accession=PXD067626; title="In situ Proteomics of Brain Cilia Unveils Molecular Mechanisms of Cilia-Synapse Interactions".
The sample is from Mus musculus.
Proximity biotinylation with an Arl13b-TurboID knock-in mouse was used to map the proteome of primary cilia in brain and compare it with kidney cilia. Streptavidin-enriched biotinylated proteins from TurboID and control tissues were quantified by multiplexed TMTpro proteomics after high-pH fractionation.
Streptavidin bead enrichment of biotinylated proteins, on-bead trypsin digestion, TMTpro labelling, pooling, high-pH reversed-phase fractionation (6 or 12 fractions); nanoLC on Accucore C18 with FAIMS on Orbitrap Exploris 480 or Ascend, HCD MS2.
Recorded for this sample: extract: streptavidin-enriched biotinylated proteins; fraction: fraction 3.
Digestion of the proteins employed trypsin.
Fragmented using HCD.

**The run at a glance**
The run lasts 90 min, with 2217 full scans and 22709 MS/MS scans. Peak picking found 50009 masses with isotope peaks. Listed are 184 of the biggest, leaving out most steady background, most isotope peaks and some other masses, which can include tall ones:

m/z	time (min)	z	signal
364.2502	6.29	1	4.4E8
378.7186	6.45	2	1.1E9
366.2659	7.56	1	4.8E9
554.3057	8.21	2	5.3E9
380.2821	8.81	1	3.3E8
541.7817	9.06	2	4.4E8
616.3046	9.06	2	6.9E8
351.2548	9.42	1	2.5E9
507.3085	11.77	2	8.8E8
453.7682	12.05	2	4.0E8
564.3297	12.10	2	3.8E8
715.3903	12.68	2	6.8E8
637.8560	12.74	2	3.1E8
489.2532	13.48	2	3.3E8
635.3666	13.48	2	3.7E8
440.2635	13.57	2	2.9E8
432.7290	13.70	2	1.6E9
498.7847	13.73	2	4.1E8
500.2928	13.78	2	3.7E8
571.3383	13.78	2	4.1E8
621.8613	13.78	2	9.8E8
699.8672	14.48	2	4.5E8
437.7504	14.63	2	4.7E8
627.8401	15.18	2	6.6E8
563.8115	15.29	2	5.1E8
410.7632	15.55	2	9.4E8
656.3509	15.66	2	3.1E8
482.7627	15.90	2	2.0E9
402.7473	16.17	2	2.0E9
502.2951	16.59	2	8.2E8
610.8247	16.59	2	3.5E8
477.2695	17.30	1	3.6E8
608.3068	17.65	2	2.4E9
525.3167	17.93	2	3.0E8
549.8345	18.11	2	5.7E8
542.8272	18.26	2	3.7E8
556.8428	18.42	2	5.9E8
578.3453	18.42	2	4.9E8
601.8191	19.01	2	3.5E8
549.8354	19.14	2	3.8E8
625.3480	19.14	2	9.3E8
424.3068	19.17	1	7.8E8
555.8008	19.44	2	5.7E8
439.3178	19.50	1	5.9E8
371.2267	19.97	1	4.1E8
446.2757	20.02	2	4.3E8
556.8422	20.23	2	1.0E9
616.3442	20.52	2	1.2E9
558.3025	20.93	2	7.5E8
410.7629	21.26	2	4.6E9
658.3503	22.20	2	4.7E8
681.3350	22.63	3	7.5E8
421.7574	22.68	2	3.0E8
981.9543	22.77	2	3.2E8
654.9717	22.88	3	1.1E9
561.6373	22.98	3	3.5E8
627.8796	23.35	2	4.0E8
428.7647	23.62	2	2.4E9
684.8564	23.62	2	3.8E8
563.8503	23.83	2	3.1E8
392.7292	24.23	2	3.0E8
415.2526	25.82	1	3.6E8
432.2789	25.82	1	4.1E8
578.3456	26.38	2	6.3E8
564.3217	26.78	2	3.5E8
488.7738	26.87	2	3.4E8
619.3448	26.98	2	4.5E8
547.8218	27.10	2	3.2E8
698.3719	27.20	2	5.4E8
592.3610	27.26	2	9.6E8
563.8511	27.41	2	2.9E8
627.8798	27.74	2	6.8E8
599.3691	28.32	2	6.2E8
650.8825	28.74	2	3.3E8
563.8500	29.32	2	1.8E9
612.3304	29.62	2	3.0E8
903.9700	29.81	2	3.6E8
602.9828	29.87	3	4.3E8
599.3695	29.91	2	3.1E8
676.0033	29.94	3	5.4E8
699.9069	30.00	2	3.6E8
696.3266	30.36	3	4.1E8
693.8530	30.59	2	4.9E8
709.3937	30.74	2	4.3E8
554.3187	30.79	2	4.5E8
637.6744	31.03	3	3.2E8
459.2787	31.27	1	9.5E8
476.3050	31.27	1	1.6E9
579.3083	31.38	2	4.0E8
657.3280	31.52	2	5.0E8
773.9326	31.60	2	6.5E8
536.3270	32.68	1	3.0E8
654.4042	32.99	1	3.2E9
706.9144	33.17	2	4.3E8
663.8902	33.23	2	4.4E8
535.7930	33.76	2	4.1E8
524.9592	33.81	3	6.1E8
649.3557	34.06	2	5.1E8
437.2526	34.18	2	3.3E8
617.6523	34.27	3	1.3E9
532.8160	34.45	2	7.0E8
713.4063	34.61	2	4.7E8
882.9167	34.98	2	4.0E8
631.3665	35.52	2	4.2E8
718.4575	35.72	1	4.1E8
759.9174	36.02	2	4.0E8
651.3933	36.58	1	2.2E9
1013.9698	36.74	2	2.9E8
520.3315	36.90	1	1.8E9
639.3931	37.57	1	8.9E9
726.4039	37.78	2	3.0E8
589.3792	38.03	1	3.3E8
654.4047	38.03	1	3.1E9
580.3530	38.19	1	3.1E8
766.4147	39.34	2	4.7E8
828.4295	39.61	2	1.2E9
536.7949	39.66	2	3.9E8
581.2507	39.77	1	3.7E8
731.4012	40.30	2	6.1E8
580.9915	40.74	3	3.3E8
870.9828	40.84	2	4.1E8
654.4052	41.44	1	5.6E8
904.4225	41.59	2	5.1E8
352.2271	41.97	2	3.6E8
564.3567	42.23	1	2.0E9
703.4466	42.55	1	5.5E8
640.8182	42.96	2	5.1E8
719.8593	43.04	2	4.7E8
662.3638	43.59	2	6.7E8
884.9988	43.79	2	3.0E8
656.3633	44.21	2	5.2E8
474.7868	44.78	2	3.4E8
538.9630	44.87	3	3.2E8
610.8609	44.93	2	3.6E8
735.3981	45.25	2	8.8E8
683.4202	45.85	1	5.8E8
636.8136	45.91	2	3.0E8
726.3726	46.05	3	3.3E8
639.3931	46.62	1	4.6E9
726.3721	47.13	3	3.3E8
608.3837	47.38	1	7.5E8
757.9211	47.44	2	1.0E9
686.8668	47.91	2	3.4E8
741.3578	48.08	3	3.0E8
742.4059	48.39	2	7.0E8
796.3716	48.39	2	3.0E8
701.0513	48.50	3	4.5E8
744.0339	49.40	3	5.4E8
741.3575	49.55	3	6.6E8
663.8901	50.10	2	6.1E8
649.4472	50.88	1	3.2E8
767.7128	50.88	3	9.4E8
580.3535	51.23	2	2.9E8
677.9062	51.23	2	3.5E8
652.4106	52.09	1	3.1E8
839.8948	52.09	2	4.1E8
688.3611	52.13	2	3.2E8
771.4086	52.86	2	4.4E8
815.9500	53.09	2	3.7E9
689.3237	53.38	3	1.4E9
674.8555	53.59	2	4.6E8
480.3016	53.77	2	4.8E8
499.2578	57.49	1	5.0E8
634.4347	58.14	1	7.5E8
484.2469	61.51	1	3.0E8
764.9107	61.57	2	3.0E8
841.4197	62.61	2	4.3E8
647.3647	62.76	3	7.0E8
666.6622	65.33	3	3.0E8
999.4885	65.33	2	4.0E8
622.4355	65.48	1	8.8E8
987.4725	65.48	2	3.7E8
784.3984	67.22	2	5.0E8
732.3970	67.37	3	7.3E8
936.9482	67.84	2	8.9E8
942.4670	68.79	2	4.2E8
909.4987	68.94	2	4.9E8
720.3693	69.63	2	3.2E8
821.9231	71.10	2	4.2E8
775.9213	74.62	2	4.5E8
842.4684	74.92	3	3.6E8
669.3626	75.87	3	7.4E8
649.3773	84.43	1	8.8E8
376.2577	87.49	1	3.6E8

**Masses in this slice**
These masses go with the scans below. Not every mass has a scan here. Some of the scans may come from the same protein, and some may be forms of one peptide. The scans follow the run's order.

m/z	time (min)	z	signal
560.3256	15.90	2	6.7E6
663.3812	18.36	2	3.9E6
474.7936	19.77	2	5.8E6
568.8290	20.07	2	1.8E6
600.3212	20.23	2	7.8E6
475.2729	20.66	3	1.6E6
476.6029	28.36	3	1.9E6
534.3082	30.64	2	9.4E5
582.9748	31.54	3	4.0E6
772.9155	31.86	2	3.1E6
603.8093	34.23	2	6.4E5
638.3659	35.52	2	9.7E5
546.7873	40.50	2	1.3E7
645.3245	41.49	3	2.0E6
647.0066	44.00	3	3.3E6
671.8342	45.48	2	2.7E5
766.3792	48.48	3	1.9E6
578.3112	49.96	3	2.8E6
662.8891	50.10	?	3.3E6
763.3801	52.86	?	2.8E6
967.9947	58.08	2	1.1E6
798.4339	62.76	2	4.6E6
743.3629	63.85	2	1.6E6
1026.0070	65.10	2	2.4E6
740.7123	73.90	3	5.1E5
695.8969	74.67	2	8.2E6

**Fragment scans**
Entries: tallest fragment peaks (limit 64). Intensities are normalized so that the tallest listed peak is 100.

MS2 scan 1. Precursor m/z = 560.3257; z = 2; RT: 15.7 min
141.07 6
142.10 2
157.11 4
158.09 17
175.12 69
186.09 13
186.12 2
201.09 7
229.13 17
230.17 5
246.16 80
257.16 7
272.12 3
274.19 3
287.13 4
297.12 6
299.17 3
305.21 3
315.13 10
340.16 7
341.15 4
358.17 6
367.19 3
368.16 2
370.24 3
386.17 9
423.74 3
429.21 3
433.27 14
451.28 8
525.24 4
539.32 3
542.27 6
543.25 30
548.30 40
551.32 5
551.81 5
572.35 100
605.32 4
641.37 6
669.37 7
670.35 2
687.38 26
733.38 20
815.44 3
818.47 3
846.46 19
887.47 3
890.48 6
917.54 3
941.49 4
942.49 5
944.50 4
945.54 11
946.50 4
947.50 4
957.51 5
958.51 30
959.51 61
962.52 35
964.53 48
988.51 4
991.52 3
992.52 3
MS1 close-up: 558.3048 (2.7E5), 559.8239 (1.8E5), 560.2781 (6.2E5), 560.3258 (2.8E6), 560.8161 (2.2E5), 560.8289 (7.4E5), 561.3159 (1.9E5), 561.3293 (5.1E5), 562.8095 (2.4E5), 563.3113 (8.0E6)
Suggested sequence: [TMTpro]-QN[Deamidated]GQLVR, probability 99%
Interpreted peaks:
572.35 y5
175.12 y1
548.30 b2
687.38 y6
733.38 b4
846.46 b5
158.09 y1-NH3
433.27 b1
186.09 int. GQ
945.54 b6
257.16 y2-NH3
551.32 parent-H2O++
551.81 parent-NH3++
157.11 y1-H2O
605.32 b3
370.24 y3-NH3
274.19 y2
818.47 a5
305.21 cleaved tag
917.54 a6
299.17 int. GQL
670.35 y6-NH3

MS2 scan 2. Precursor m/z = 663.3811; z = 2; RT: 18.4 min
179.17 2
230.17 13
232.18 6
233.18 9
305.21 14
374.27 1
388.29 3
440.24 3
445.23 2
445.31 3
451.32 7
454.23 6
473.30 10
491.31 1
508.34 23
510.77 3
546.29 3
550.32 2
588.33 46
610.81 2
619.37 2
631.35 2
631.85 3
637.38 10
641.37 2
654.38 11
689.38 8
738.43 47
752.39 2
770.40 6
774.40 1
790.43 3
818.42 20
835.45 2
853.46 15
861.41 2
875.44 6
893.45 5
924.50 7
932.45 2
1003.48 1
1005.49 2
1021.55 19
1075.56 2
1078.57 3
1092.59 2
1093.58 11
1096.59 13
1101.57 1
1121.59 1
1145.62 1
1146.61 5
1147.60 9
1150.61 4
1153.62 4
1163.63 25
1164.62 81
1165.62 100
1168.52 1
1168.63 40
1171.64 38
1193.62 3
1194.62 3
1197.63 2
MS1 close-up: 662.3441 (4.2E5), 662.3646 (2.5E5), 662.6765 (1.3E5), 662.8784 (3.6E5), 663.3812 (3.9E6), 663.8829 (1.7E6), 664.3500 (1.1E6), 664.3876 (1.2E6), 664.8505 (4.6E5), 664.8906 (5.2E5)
Suggested sequence: [TMTpro]-PADTEGK[TMTpro], probability 99%
Interpreted peaks:
738.43 y4
588.33 b3
508.34 y2
818.42 b5
853.46 y5
305.21 cleaved tag
654.38 parent-H2O++
637.38 y3
473.30 b2
689.38 b4
451.32 y1
924.50 y6
454.23 y6-NH3++
875.44 b6
445.31 a2
790.43 a5
835.45 y5-H2O
619.37 y3-H2O
491.31 y2-NH3
374.27 a1

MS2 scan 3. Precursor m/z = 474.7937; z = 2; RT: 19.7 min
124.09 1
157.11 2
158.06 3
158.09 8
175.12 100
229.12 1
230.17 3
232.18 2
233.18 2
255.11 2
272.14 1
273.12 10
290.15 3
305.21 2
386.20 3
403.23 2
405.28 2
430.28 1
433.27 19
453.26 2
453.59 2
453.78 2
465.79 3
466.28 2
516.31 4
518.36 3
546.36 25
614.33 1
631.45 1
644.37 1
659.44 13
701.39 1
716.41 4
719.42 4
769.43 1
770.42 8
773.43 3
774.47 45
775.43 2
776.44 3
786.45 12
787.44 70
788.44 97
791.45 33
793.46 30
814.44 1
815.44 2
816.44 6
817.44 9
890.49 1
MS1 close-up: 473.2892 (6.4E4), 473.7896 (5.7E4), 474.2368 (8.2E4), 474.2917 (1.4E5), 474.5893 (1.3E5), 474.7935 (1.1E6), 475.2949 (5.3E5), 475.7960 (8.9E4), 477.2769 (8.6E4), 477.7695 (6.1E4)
Suggested sequence: no reliable match

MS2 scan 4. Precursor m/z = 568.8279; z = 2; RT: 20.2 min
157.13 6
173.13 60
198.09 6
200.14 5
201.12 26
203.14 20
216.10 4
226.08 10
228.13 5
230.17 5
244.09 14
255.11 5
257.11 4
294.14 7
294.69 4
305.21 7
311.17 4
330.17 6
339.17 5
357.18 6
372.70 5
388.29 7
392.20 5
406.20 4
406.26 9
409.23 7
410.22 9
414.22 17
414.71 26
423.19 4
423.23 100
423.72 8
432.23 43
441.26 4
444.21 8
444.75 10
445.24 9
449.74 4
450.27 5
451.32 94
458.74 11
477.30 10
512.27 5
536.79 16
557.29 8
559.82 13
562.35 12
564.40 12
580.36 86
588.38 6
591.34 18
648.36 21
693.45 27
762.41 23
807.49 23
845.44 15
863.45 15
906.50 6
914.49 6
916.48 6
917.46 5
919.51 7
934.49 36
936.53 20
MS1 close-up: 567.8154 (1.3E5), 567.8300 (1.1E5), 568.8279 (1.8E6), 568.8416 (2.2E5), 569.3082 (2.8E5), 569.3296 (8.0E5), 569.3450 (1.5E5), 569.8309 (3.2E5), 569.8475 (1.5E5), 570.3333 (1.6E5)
Suggested sequence: TVENLEK[TMTpro], probability 95%
Interpreted peaks:
451.32 y1
580.36 y2
173.13 a2
693.45 y3
201.12 b2
807.49 y4
936.53 y5
559.82 parent-H2O++
562.35 y2-H2O
557.29 b5
444.21 b4
919.51 y5-NH3
305.21 cleaved tag
330.17 b3
357.18 int. ENL
339.17 int. ENL-H2O

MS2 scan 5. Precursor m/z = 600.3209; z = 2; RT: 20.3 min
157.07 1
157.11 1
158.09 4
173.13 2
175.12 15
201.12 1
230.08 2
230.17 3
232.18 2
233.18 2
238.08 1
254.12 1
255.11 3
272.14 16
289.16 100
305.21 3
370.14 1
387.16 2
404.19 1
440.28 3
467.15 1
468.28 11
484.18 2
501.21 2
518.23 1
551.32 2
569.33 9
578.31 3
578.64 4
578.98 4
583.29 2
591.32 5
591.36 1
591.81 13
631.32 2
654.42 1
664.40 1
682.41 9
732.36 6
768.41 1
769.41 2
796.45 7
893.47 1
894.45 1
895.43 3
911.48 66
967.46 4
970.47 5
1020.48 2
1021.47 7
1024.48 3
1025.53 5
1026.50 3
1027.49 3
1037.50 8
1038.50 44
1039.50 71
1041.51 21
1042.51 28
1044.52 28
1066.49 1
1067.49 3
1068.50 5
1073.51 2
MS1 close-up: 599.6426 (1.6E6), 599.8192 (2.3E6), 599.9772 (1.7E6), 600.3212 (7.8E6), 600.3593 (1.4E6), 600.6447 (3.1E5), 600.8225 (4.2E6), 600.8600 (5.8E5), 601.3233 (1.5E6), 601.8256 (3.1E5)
Suggested sequence: [TMTpro]-YTLNDNR, probability 99%
Interpreted peaks:
289.16 y2
911.48 b5
272.14 y2-NH3
175.12 y1
591.81 parent-NH3++
468.28 b1
569.33 b2
682.41 b3
796.45 b4
732.36 y6
591.32 parent-H2O++
1025.53 b6
158.09 y1-NH3
440.28 a1
305.21 cleaved tag
631.32 y5
501.21 y4-NH3
230.08 int. ND
551.32 b2-H2O
387.16 y3-NH3
894.45 b5-NH3
518.23 y4
404.19 y3
654.42 a3
893.47 b5-H2O
664.40 b3-H2O
157.11 y1-H2O

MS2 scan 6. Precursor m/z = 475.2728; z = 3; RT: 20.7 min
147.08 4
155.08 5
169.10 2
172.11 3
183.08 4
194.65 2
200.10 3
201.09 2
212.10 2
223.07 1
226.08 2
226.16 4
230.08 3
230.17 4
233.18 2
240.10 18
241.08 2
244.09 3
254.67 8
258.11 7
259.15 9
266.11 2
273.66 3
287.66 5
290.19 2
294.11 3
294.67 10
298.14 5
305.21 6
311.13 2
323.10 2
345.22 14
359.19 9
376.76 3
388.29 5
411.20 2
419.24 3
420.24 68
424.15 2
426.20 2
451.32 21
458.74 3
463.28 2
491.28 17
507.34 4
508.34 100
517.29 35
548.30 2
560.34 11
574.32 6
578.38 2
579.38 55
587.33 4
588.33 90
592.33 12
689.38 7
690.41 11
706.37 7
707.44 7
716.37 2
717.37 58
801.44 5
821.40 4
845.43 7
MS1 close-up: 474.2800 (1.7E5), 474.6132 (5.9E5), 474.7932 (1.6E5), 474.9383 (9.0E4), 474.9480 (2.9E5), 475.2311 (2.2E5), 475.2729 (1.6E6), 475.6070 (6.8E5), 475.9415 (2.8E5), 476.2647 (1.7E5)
Suggested sequence: [TMTpro]-DPAEQAGK[TMTpro], probability 99%
Interpreted peaks:
508.34 y2
588.33 b3
420.24 b1
717.37 b4
579.38 y3
517.29 b2
451.32 y1
240.10 int. EQ-H2O
560.34 a3
690.41 y4-NH3
254.67 y2++
707.44 y4
689.38 a4
258.11 int. EQ
845.43 b5
305.21 cleaved tag
298.14 int. PAE
226.16 y1++
183.08 int. AE-H2O
172.11 int. QA-CO
200.10 int. QA
201.09 int. AE
290.19 y3++
426.20 int. PAEQ
169.10 int. PA

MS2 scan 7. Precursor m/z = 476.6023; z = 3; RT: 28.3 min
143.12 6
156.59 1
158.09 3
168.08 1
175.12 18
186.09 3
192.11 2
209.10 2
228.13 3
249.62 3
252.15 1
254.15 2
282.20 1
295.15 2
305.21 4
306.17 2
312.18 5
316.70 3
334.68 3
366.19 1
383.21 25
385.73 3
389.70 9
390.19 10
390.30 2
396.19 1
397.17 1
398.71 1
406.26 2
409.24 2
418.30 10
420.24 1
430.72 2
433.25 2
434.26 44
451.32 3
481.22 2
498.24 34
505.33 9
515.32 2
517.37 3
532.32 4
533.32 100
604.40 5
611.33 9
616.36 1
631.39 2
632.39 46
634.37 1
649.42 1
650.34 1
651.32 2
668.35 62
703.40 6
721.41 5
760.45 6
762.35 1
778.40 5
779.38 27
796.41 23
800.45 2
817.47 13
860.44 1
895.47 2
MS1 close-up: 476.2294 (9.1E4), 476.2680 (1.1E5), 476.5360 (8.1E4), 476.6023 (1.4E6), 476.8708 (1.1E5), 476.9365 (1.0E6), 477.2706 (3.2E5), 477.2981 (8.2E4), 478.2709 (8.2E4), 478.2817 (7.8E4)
Suggested sequence: [TMTpro]-EVVQGIDAHR, probability 99%
Interpreted peaks:
533.32 b2
668.35 y6
632.39 b3
434.26 b1
498.24 y4
779.38 y7-NH3
383.21 y3
796.41 y7
175.12 y1
817.47 b5
390.19 y7-NH3++
389.70 y7-H2O++
505.33 a2
611.33 y5
760.45 b4
312.18 y2
604.40 a3
778.40 y7-H2O
305.21 cleaved tag
228.13 int. VQ
334.68 y6++
186.09 int. QG
249.62 y4++
158.09 y1-NH3
192.11 y3++
895.47 y8
651.32 y6-NH3
306.17 y5++
406.26 a1
481.22 y4-NH3
515.32 b2-H2O
800.45 b5-NH3
209.10 int. AH
295.15 y2-NH3
650.34 y6-H2O
156.59 y2++
366.19 y3-NH3
398.71 y7++

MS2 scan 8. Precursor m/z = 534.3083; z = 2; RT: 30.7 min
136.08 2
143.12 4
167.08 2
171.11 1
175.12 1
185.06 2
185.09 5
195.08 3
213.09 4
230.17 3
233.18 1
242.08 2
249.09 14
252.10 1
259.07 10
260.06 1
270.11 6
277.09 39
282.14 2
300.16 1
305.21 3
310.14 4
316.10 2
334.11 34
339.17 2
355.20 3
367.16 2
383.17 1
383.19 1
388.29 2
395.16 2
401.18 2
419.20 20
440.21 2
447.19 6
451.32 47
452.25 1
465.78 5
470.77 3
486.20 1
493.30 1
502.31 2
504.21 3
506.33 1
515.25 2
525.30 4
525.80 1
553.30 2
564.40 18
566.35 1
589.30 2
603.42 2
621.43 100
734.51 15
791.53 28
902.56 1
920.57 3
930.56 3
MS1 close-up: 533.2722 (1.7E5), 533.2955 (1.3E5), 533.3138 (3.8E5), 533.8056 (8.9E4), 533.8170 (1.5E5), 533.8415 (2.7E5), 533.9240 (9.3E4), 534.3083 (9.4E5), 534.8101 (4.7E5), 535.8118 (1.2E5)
Suggested sequence: M[Oxidation]EGIGLK[TMTpro], probability 99%
Interpreted peaks:
621.43 y3
451.32 y1
277.09 b2
334.11 b3
791.53 y5
419.20 a4
564.40 y2
734.51 y4
249.09 a2
259.07 b2-H2O
270.11 b3-CH4SO
447.19 b4
525.30 parent-H2O++
143.12 int. GI-CO
213.09 b2-CH4SO
920.57 y6
305.21 cleaved tag
504.21 b5
316.10 b3-H2O
282.14 int. EGI-H2O
553.30 b6-CH4SO
440.21 b5-CH4SO
502.31 parent-CH4SO++
603.42 y3-H2O
383.19 b4-CH4SO
171.11 int. GI
902.56 y6-H2O
300.16 int. EGI
486.20 b5-H2O
525.80 parent-NH3++

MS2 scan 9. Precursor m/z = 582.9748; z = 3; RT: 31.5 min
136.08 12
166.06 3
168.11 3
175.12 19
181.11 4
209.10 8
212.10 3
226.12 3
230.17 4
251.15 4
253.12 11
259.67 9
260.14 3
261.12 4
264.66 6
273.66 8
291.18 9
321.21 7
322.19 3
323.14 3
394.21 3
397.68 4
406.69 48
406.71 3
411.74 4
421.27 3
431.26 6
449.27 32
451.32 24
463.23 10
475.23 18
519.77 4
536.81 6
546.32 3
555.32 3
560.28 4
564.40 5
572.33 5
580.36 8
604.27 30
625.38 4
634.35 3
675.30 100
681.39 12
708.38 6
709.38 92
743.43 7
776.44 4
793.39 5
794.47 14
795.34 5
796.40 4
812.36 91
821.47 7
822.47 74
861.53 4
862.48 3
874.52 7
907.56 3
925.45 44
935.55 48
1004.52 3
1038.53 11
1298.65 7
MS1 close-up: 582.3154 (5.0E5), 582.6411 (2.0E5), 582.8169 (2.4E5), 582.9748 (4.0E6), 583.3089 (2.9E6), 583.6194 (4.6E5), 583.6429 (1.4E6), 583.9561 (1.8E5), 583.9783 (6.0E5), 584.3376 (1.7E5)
Suggested sequence: [TMTpro]-GSPYIIHAEGNER, probability 99%
Interpreted peaks:
675.30 y6
709.38 b4
812.36 y7
822.47 b5
935.55 b6
406.69 y7++
925.45 y8
449.27 b2
604.27 y5
175.12 y1
475.23 y4
794.47 a5
681.39 a4
136.08 immonium Y
1038.53 y9
463.23 y8++
209.10 int. HA
1298.65 y11
536.81 b7++
431.26 b2-H2O
572.33 b8++
795.34 y7-NH3
397.68 y7-H2O++
181.11 int. HA-CO
251.15 int. IH
519.77 y9++
261.12 int. PY
907.56 a6
546.32 b3
421.27 a2
322.19 int. IHA

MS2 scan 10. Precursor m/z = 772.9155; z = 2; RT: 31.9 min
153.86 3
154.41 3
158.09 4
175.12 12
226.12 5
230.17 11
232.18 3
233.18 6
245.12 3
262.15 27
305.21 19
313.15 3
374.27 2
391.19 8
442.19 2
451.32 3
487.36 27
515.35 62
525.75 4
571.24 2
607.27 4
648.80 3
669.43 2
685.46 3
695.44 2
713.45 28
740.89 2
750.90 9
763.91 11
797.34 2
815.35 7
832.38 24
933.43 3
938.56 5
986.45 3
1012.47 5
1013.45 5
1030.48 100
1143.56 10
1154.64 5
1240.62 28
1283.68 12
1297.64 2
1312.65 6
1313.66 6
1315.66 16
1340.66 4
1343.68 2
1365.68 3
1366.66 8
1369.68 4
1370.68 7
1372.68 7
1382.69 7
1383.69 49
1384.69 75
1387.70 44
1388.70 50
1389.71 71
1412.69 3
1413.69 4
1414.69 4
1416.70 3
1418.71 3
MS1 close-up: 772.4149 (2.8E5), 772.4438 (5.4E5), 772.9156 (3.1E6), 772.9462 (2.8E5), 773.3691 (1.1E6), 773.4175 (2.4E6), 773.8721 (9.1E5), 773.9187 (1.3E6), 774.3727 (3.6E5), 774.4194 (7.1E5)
Suggested sequence: [TMTpro]-PLPTPQSEESR, probability 99%
Interpreted peaks:
1030.48 y9
515.35 b2
713.45 b4
262.15 y2
487.36 a2
832.38 y7
305.21 cleaved tag
1283.68 b9
175.12 y1
763.91 parent-H2O++
1143.56 y10
391.19 y3
815.35 y7-NH3
1013.45 y9-NH3
938.56 b6
226.12 int. PQ
1012.47 y9-H2O
1154.64 b8
607.27 y5
158.09 y1-NH3
313.15 int. PQS
245.12 y2-NH3
933.43 y8
685.46 a4
571.24 int. PQSEE
442.19 int. PQSE
695.44 b4-H2O
374.27 a1

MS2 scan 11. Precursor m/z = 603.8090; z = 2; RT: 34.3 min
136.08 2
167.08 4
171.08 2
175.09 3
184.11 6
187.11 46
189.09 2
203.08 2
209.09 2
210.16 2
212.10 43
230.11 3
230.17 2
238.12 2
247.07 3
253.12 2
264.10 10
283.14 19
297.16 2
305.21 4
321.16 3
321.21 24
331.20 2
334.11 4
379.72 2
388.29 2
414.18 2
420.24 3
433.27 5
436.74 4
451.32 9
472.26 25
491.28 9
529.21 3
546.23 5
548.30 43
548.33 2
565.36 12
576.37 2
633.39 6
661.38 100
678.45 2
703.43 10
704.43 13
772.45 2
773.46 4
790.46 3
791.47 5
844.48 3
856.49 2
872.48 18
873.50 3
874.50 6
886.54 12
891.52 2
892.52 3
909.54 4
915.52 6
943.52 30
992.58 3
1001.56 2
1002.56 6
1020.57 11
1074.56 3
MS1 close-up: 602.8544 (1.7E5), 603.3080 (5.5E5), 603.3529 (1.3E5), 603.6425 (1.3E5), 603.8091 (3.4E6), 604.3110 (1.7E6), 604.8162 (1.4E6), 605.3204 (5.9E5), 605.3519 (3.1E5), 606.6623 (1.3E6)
Suggested sequence: [TMTpro]-QDLPNAMN, probability 99%
Interpreted peaks:
661.38 b3
548.30 b2
943.52 b6
283.14 int. PNA
872.48 b5
264.10 y2
915.52 a6
633.39 a3
546.23 y5
433.27 b1
305.21 cleaved tag
844.48 a5
247.07 y2-NH3
1074.56 b7
529.21 y5-NH3
414.18 int. PNAM

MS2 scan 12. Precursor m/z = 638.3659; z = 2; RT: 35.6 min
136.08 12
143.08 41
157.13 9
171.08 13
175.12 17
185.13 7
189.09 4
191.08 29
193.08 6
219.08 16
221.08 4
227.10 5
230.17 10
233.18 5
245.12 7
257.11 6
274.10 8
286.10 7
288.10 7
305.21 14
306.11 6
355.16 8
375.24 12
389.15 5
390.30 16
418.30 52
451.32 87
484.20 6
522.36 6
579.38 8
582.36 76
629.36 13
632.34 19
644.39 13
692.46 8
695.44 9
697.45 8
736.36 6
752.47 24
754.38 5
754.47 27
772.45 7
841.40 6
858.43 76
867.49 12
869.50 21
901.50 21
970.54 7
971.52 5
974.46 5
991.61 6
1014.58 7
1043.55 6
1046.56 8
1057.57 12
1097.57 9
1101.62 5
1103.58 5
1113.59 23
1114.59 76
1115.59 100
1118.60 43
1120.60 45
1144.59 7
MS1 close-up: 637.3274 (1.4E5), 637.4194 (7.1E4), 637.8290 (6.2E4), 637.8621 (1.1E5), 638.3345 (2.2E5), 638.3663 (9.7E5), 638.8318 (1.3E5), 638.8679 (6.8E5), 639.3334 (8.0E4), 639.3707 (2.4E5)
Suggested sequence: [TMTpro]-LPEQELSR, probability 98%
Interpreted peaks:
858.43 y7
418.30 b1
901.50 b5
632.34 y5
175.12 y1
390.30 a1
305.21 cleaved tag
629.36 parent-H2O++
644.39 b3
375.24 y3
355.16 int. PEQ
1014.58 b6
772.45 b4
245.12 y2-NH3
841.40 y7-NH3
484.20 int. PEQE
1101.62 b7

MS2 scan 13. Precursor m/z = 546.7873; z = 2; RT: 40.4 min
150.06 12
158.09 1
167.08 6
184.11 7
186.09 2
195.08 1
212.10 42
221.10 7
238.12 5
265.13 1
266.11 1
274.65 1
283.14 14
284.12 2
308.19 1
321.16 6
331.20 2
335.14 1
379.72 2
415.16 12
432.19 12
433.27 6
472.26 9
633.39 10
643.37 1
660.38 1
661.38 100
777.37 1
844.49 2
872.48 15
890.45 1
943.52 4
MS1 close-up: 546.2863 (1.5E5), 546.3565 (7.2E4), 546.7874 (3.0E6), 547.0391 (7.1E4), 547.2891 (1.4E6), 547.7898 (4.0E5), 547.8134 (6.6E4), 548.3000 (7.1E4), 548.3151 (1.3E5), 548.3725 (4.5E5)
Relative to scan 11, this peptide measures about 114.04 Da lighter. Shared peaks include that scan's b1, b3, b5 and b6. Shifted by that mass: that scan's y2 to 150.06 (y1 here), y5 to 432.19 (y4 here).
Suggested sequence: [TMTpro]-QDLPNAM, probability 99%
Interpreted peaks:
661.38 b3
212.10 int. PN
872.48 b5
283.14 int. PNA
415.16 y4-NH3
150.06 y1
432.19 y4
633.39 a3
221.10 y2
184.11 int. PN-CO
433.27 b1
943.52 b6
844.49 a5
186.09 int. NA
158.09 int. NA-CO
335.14 y3
643.37 b3-H2O

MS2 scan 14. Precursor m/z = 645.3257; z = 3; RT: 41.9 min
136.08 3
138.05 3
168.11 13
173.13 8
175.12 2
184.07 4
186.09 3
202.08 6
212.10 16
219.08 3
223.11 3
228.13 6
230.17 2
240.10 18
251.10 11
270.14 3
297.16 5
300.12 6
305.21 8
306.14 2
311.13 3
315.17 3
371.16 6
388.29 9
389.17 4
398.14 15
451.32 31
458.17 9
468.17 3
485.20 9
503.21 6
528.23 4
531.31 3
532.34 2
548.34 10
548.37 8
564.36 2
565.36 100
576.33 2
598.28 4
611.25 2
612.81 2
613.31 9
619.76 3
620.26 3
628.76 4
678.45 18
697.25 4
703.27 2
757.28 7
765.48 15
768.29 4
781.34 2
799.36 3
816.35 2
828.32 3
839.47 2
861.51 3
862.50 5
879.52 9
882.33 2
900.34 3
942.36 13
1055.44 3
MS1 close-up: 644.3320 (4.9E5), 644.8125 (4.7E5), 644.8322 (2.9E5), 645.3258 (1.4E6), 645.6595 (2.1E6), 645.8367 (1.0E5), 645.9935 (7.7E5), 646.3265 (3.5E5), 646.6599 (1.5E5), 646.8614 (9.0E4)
Suggested sequence: not identified

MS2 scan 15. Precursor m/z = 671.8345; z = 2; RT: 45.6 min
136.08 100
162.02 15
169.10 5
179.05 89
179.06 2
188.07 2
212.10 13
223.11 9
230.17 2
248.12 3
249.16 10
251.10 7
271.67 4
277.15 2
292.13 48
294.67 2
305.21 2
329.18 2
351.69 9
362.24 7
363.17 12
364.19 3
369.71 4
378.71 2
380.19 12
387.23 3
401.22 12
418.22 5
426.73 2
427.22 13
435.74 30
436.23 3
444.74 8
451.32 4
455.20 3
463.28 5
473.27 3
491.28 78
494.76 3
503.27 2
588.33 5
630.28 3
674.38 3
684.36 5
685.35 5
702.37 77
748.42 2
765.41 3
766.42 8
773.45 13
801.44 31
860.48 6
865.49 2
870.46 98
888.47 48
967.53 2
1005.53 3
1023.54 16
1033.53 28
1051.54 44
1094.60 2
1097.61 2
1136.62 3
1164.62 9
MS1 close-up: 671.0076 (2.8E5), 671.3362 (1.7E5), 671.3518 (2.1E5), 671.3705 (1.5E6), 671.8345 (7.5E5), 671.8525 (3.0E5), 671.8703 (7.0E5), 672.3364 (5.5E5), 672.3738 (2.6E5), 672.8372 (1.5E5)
Suggested sequence: [TMTpro]-GEPNVSYIC[Carbamidomethyl], probability 99%
Interpreted peaks:
136.08 immonium Y
870.46 b6-H2O
179.05 y1
491.28 b2
702.37 b4
888.47 b6
292.13 y2
1051.54 b7
801.44 b5
1033.53 b7-H2O
1023.54 a7
773.45 a5
212.10 int. PN
249.16 int. YI-CO
1164.62 b8
223.11 int. SY-CO
251.10 int. SY
362.24 b1
860.48 a6
463.28 a2
685.35 b4-NH3
588.33 b3
684.36 b4-H2O
473.27 b2-H2O
364.19 int. SYI
455.20 y3
674.38 a4
1136.62 a8
305.21 cleaved tag
277.15 int. YI

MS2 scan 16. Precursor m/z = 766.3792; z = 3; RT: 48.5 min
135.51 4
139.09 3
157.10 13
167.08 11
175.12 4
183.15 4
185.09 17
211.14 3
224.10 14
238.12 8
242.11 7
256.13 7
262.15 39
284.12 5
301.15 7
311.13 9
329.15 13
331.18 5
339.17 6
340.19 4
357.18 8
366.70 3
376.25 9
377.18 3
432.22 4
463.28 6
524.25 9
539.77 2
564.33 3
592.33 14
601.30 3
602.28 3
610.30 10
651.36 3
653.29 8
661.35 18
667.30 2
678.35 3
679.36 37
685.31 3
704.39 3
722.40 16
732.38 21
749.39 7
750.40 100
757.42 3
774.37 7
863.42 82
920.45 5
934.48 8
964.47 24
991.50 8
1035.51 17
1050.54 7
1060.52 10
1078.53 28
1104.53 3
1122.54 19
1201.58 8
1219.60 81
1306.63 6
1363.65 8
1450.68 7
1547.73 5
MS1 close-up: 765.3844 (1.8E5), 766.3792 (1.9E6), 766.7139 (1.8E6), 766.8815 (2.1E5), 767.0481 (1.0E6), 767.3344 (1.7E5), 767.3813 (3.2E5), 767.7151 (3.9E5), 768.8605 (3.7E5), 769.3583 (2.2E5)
Suggested sequence: [TMTpro]-ASESAPSGSPSATPLEFDSR, probability 99%
Interpreted peaks:
750.40 b5
863.42 y7
1219.60 y11
262.15 y2
679.36 b4
1078.53 b9
964.47 y8
732.38 b5-H2O
1122.54 y10
661.35 b4-H2O
185.09 int. PS
1035.51 y9
722.40 a5
224.10 int. PSG-H2O
592.33 b3
329.15 int. PSGS
157.10 int. PS-CO
167.08 int. PS-H2O
1060.52 b9-H2O
610.30 y11++
376.25 b1
524.25 y4
1201.58 y11-H2O
934.48 b7
357.18 int. PSAT
238.12 int. SAP-H2O
653.29 y5
991.50 b8
1363.65 y13
1050.54 a9
1450.68 y14
242.11 int. PSG
774.37 y15++
256.13 int. SAP
1306.63 y12
463.28 b2
1547.73 y15
183.15 int. PL-CO
175.12 y1
432.22 y7++
340.19 int. PLE
601.30 y11-H2O++
1104.53 y10-H2O
211.14 int. PL
651.36 a4
602.28 int. PLEFD
377.18 y3
564.33 a3

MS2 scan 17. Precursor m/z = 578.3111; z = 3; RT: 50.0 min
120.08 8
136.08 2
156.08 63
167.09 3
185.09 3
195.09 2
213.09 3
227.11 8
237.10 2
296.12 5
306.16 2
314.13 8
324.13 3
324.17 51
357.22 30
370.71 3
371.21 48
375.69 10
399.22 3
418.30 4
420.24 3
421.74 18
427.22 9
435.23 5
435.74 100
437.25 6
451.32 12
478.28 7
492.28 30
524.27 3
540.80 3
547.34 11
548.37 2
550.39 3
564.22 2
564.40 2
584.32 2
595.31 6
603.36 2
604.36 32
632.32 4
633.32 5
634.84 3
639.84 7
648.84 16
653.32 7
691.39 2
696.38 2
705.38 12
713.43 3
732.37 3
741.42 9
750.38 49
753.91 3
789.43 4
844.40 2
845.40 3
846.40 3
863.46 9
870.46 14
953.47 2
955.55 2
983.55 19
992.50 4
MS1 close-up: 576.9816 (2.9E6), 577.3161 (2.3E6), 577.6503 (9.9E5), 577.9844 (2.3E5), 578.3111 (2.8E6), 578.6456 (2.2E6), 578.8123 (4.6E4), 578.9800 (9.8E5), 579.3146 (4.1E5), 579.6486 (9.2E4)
Suggested sequence: [TMTpro]-LEGHELPSELPAH, probability 99%
Interpreted peaks:
435.74 b5++
156.08 y1
324.17 y3
750.38 y7
371.21 b4++
604.36 b3
492.28 b6++
983.55 b6
648.84 b9++
870.46 b5
705.38 b10++
547.34 b2
375.69 y7++
427.22 int. ELPS
863.46 y8
741.42 b4
314.13 int. PSE
227.11 y2
639.84 b9-H2O++
653.32 y6
437.25 y4
595.31 int. PSELPA
296.12 int. PSE-H2O
789.43 b12++
418.30 b1
992.50 y9
732.37 y7-H2O
540.80 b7++
167.09 int. GH-CO
753.91 b11++
324.13 int. EGH
185.09 int. PS
713.43 a4
524.27 int. PSELP
955.55 a6
306.16 y3-H2O
195.09 int. GH
696.38 b10-H2O++
584.32 b8++

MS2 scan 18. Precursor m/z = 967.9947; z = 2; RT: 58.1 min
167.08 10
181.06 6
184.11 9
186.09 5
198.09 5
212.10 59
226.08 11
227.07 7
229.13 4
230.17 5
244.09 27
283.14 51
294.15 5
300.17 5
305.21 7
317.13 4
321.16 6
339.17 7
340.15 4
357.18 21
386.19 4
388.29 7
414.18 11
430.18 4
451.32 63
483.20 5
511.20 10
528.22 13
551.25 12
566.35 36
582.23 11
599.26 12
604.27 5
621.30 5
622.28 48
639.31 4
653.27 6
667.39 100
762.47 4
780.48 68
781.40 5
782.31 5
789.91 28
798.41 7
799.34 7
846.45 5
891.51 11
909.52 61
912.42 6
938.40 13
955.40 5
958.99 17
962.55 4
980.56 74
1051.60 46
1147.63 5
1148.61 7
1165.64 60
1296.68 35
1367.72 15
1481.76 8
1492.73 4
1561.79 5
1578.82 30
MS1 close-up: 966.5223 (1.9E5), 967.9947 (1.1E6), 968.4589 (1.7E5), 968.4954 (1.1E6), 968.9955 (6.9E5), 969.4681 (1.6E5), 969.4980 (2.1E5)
Suggested sequence: QDLPNAMNAAEITDK[TMTpro], probability 99%
Interpreted peaks:
667.39 y3
980.56 y6
780.48 y4
451.32 y1
909.52 y5
1165.64 y8
212.10 int. PN
283.14 int. PNA
622.28 b6-NH3
1051.60 y7
566.35 y2
1296.68 y9
1578.82 y12
789.91 y12++
244.09 b2
357.18 b3
958.99 parent-H2O++
1367.72 y10
938.40 b9-NH3
528.22 int. PNAMN
551.25 b5-NH3
599.26 int. PNAMNA
414.18 int. PNAM
891.51 y5-H2O
226.08 b2-H2O
184.11 int. PN-CO
1481.76 y11
339.17 b3-H2O
227.07 b2-NH3
305.21 cleaved tag
1148.61 y8-NH3
781.40 y12-NH3++
846.45 y13++
621.30 b6-H2O
1147.63 y8-H2O
186.09 int. NA
1561.79 y12-NH3
762.47 y4-H2O
340.15 b3-NH3
639.31 b6
962.55 y6-H2O
317.13 int. NAM

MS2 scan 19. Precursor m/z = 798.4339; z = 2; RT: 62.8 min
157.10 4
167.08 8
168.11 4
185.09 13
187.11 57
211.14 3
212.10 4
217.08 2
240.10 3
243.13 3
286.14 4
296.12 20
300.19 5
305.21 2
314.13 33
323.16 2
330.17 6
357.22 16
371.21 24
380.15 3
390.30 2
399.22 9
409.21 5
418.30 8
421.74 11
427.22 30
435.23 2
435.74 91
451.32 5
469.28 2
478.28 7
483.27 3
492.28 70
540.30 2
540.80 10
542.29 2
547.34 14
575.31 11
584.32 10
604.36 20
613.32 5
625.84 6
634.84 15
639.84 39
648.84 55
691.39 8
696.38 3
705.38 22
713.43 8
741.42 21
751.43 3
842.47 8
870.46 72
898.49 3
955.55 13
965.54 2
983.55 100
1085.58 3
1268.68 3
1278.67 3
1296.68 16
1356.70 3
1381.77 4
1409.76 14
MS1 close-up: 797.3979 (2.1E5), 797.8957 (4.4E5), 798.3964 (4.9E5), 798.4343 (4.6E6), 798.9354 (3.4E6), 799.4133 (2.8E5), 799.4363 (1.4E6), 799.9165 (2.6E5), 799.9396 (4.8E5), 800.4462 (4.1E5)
Against scan 17, the neutral mass is about 137.06 Da lighter. The peaks in common include that scan's b4, b5, b6, b6++, b7++, b8++, b9++ and b10++. Shifted by that mass: scan 17's y3 to 187.11 (y2 here), y4 to 300.19 (y3 here), y7 to 613.32 (y6 here).
Suggested sequence: [TMTpro]-LEGHELPSELPA, probability 99%
Interpreted peaks:
983.55 b6
870.46 b5
492.28 b6++
187.11 y2
648.84 b9++
639.84 b9-H2O++
314.13 int. PSE
427.22 int. ELPS
705.38 b10++
741.42 b4
296.12 int. PSE-H2O
604.36 b3
1296.68 b9
1409.76 b10
547.34 b2
955.55 a6
185.09 int. PS
575.31 b8-H2O++
540.80 b7++
584.32 b8++
842.47 a5
713.43 a4
418.30 b1
167.08 int. PS-H2O
330.17 int. SEL
613.32 y6
300.19 y3
157.10 int. PS-CO
1381.77 a10
243.13 int. EL
1278.67 b9-H2O
1268.68 a9
483.27 b6-H2O++
696.38 b10-H2O++
211.14 int. LP
217.08 int. SE
965.54 b6-H2O
305.21 cleaved tag
390.30 a1

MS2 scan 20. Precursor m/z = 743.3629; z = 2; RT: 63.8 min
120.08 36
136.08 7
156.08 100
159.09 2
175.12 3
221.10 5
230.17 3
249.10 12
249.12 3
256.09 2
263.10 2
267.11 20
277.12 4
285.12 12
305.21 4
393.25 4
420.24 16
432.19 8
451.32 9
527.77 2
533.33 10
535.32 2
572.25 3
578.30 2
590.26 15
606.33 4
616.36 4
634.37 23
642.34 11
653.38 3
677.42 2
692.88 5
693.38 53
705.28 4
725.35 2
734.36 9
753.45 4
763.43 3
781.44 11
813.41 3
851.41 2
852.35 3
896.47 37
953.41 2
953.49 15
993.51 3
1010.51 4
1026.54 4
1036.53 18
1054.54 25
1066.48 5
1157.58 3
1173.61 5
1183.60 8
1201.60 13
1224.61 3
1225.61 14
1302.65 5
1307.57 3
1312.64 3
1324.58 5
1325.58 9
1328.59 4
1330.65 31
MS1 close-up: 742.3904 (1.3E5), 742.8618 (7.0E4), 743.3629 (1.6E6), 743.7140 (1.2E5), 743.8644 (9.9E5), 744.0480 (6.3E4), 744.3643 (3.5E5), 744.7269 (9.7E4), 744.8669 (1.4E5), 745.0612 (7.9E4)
Suggested sequence: [TMTpro]-DLTFDGTFEH, probability 99%
Interpreted peaks:
156.08 y1
896.47 b5
120.08 immonium F
1330.65 b9
1054.54 b7
634.37 b3
267.11 y2-H2O
1036.53 b7-H2O
420.24 b1
590.26 y5
953.49 b6
1201.60 b8
285.12 y2
781.44 b4
533.33 b2
734.36 parent-H2O++
1183.60 b8-H2O
432.19 y3
1173.61 a8
1066.48 y9
1302.65 a9
616.36 b3-H2O
305.21 cleaved tag
1026.54 a7
277.12 int. FE
705.28 y6
753.45 a4
1312.64 b9-H2O
572.25 y5-H2O
852.35 y7
763.43 b4-H2O
249.12 int. TF
263.10 int. FD
953.41 y8

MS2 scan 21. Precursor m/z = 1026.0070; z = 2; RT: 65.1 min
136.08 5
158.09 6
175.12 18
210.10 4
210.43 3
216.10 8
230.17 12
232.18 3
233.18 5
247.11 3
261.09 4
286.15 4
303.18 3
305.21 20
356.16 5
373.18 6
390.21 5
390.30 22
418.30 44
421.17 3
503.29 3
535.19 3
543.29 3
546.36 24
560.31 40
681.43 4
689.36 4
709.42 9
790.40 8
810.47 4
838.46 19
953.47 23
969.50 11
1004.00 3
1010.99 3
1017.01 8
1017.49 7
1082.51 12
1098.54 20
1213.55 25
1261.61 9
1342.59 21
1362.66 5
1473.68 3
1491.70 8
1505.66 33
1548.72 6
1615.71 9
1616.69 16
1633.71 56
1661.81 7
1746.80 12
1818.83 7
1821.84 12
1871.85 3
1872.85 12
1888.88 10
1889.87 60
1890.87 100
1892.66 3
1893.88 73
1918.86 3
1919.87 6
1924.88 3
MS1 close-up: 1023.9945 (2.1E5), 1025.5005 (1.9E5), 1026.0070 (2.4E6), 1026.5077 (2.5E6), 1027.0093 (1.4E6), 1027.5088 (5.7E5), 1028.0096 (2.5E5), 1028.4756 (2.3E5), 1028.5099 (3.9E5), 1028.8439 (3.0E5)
Suggested sequence: [TMTpro]-IQYEMEYTEGISQR, probability 99%
Interpreted peaks:
1633.71 y13
418.30 b1
560.31 y5
1505.66 y12
1213.55 y10
546.36 b2
953.47 y8
390.30 a1
1342.59 y11
1098.54 b6
305.21 cleaved tag
838.46 b4
175.12 y1
1616.69 y13-NH3
1082.51 y9
969.50 b5
1261.61 b7
1615.71 y13-H2O
709.42 b3
216.10 int. SQ
1491.70 b9
1017.01 parent-H2O++
790.40 y7
1661.81 b11
1017.49 parent-NH3++
158.09 y1-NH3
373.18 y3-NH3
1548.72 b10
390.21 y3
1362.66 b8
136.08 immonium Y
261.09 int. EM
681.43 a3
689.36 y6
286.15 y2-NH3
810.47 a4
303.18 y2
543.29 y5-NH3
1473.68 b9-H2O
503.29 y4
421.17 int. QYE

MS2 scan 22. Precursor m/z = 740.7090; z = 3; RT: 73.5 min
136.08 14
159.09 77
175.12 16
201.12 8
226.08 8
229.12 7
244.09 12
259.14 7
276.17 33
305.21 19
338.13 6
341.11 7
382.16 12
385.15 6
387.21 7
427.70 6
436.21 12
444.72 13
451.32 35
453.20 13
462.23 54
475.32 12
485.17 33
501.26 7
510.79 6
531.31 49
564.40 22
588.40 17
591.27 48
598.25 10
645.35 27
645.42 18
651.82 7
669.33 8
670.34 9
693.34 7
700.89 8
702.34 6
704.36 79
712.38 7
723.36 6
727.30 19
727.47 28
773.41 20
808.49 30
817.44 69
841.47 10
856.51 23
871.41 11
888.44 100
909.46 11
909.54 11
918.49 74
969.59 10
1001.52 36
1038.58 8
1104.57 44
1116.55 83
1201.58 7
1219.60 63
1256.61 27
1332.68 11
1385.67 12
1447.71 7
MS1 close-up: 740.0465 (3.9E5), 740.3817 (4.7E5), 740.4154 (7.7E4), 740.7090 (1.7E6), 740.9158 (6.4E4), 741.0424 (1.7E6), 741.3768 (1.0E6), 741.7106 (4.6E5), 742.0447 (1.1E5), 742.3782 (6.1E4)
Suggested sequence: [TMTpro]-PENQDIDWTLLEGETR, probability 99%
Interpreted peaks:
888.44 b5
1116.55 b7
704.36 y6
159.09 immonium W
918.49 y8
817.44 y7
1219.60 y10
462.23 y4
531.31 b2
591.27 y5
1104.57 y9
1001.52 b6
276.17 y2
645.35 b3
773.41 b4
305.21 cleaved tag
175.12 y1
244.09 int. EN
1385.67 b9-H2O
871.41 b5-NH3
1332.68 y11
201.12 int. DI-CO
226.08 int. EN-H2O
1201.58 y10-H2O
259.14 y2-NH3
1447.71 y12
229.12 int. DI

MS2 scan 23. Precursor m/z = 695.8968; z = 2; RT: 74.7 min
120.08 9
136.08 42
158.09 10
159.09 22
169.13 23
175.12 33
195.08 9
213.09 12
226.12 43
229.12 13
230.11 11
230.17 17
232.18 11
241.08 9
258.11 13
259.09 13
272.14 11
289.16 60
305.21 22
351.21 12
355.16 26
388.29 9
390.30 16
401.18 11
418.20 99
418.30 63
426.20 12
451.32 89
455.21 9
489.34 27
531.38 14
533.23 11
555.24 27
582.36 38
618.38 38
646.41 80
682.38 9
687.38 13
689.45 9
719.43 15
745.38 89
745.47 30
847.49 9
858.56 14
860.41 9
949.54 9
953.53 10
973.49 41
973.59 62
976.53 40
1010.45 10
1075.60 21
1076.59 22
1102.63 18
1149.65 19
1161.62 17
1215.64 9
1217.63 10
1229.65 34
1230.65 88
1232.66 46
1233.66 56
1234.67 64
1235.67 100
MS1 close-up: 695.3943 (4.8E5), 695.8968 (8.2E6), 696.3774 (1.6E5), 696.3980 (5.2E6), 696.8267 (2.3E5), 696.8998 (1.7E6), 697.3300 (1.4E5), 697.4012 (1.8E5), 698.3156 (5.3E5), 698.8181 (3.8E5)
Suggested sequence: [TMTpro]-ILDVLDENR, probability 99%
Interpreted peaks:
418.20 y3
745.38 y6
646.41 b3
418.30 b1
973.59 b6
289.16 y2
973.49 y8
175.12 y1
745.47 b4
305.21 cleaved tag
1102.63 b7
390.30 a1
858.56 b5
531.38 b2
687.38 parent-NH3++
272.14 y2-NH3
401.18 y3-NH3
533.23 y4
158.09 y1-NH3
860.41 y7

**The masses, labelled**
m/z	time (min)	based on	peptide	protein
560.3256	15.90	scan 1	[TMTpro]-QN[Deamidated]GQLVR	Mff
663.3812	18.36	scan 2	[TMTpro]-PADTEGK[TMTpro]	Eif4g3
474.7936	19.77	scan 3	unlabelled	-
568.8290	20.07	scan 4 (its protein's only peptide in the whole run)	TVENLEK[TMTpro]	Nt5c2 (rests on one peptide)
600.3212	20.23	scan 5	[TMTpro]-YTLNDNR	Plxnb1
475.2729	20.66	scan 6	[TMTpro]-DPAEQAGK[TMTpro]	Eif4g3
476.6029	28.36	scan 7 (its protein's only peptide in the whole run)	[TMTpro]-EVVQGIDAHR	Fggy (rests on one peptide)
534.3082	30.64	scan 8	M[Oxidation]EGIGLK[TMTpro]	Arl6ip5
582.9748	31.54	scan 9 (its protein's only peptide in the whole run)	[TMTpro]-GSPYIIHAEGNER	Acsf3 (rests on one peptide)
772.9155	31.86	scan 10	[TMTpro]-PLPTPQSEESR	Mff
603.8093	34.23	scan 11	[TMTpro]-QDLPNAMN	Arf1 (or a close relative)
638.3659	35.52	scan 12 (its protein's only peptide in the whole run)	[TMTpro]-LPEQELSR	Strn (rests on one peptide)
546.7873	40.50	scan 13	[TMTpro]-QDLPNAM	Arf1 (or a close relative)
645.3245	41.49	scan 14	unlabelled	-
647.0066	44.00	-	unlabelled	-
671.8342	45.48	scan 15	[TMTpro]-GEPNVSYIC[Carbamidomethyl]	Gsk3b (or a close relative)
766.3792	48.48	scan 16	[TMTpro]-ASESAPSGSPSATPLEFDSR	a variant or close relative of Eif4g3
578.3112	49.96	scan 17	[TMTpro]-LEGHELPSELPAH	Ehd3
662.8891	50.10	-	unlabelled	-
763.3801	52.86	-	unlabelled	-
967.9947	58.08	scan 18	QDLPNAMNAAEITDK[TMTpro]	Arf1 (or a close relative)
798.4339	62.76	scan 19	[TMTpro]-LEGHELPSELPA	Ehd3
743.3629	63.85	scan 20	[TMTpro]-DLTFDGTFEH	Plxnb1
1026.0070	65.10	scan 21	[TMTpro]-IQYEMEYTEGISQR	Mff
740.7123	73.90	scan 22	[TMTpro]-PENQDIDWTLLEGETR	Pls3
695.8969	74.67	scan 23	[TMTpro]-ILDVLDENR	Mff

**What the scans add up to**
- Scans 1, 10, 21 and 23: 4 peptides of Mitochondrial fission factor (Mff, Q6PCP5). These scans cover residues 7-20, 109-119, 137-143 and 191-199 of its 291 residues.
- Scans 2, 6 and 16: 3 peptides of Eukaryotic translation initiation factor 4 gamma 3 (Eif4g3, Q80XI3) or of its close relatives.
- Scans 5 and 20: 2 peptides of Plexin-B1 (Plxnb1, Q8CJH3). These scans cover residues 456-465 and 1716-1722 of its 2119 residues.
- Scans 11, 13 and 18: 3 peptides of ADP-ribosylation factor 1 (Arf1, P84078). These scans cover residues 128-142 of its 181 residues. Each could also come from a close relative.
- Scans 17 and 19: 2 peptides of EH domain-containing protein 3 (Ehd3, Q9QXY6). These scans cover residues 512-524 of its 535 residues.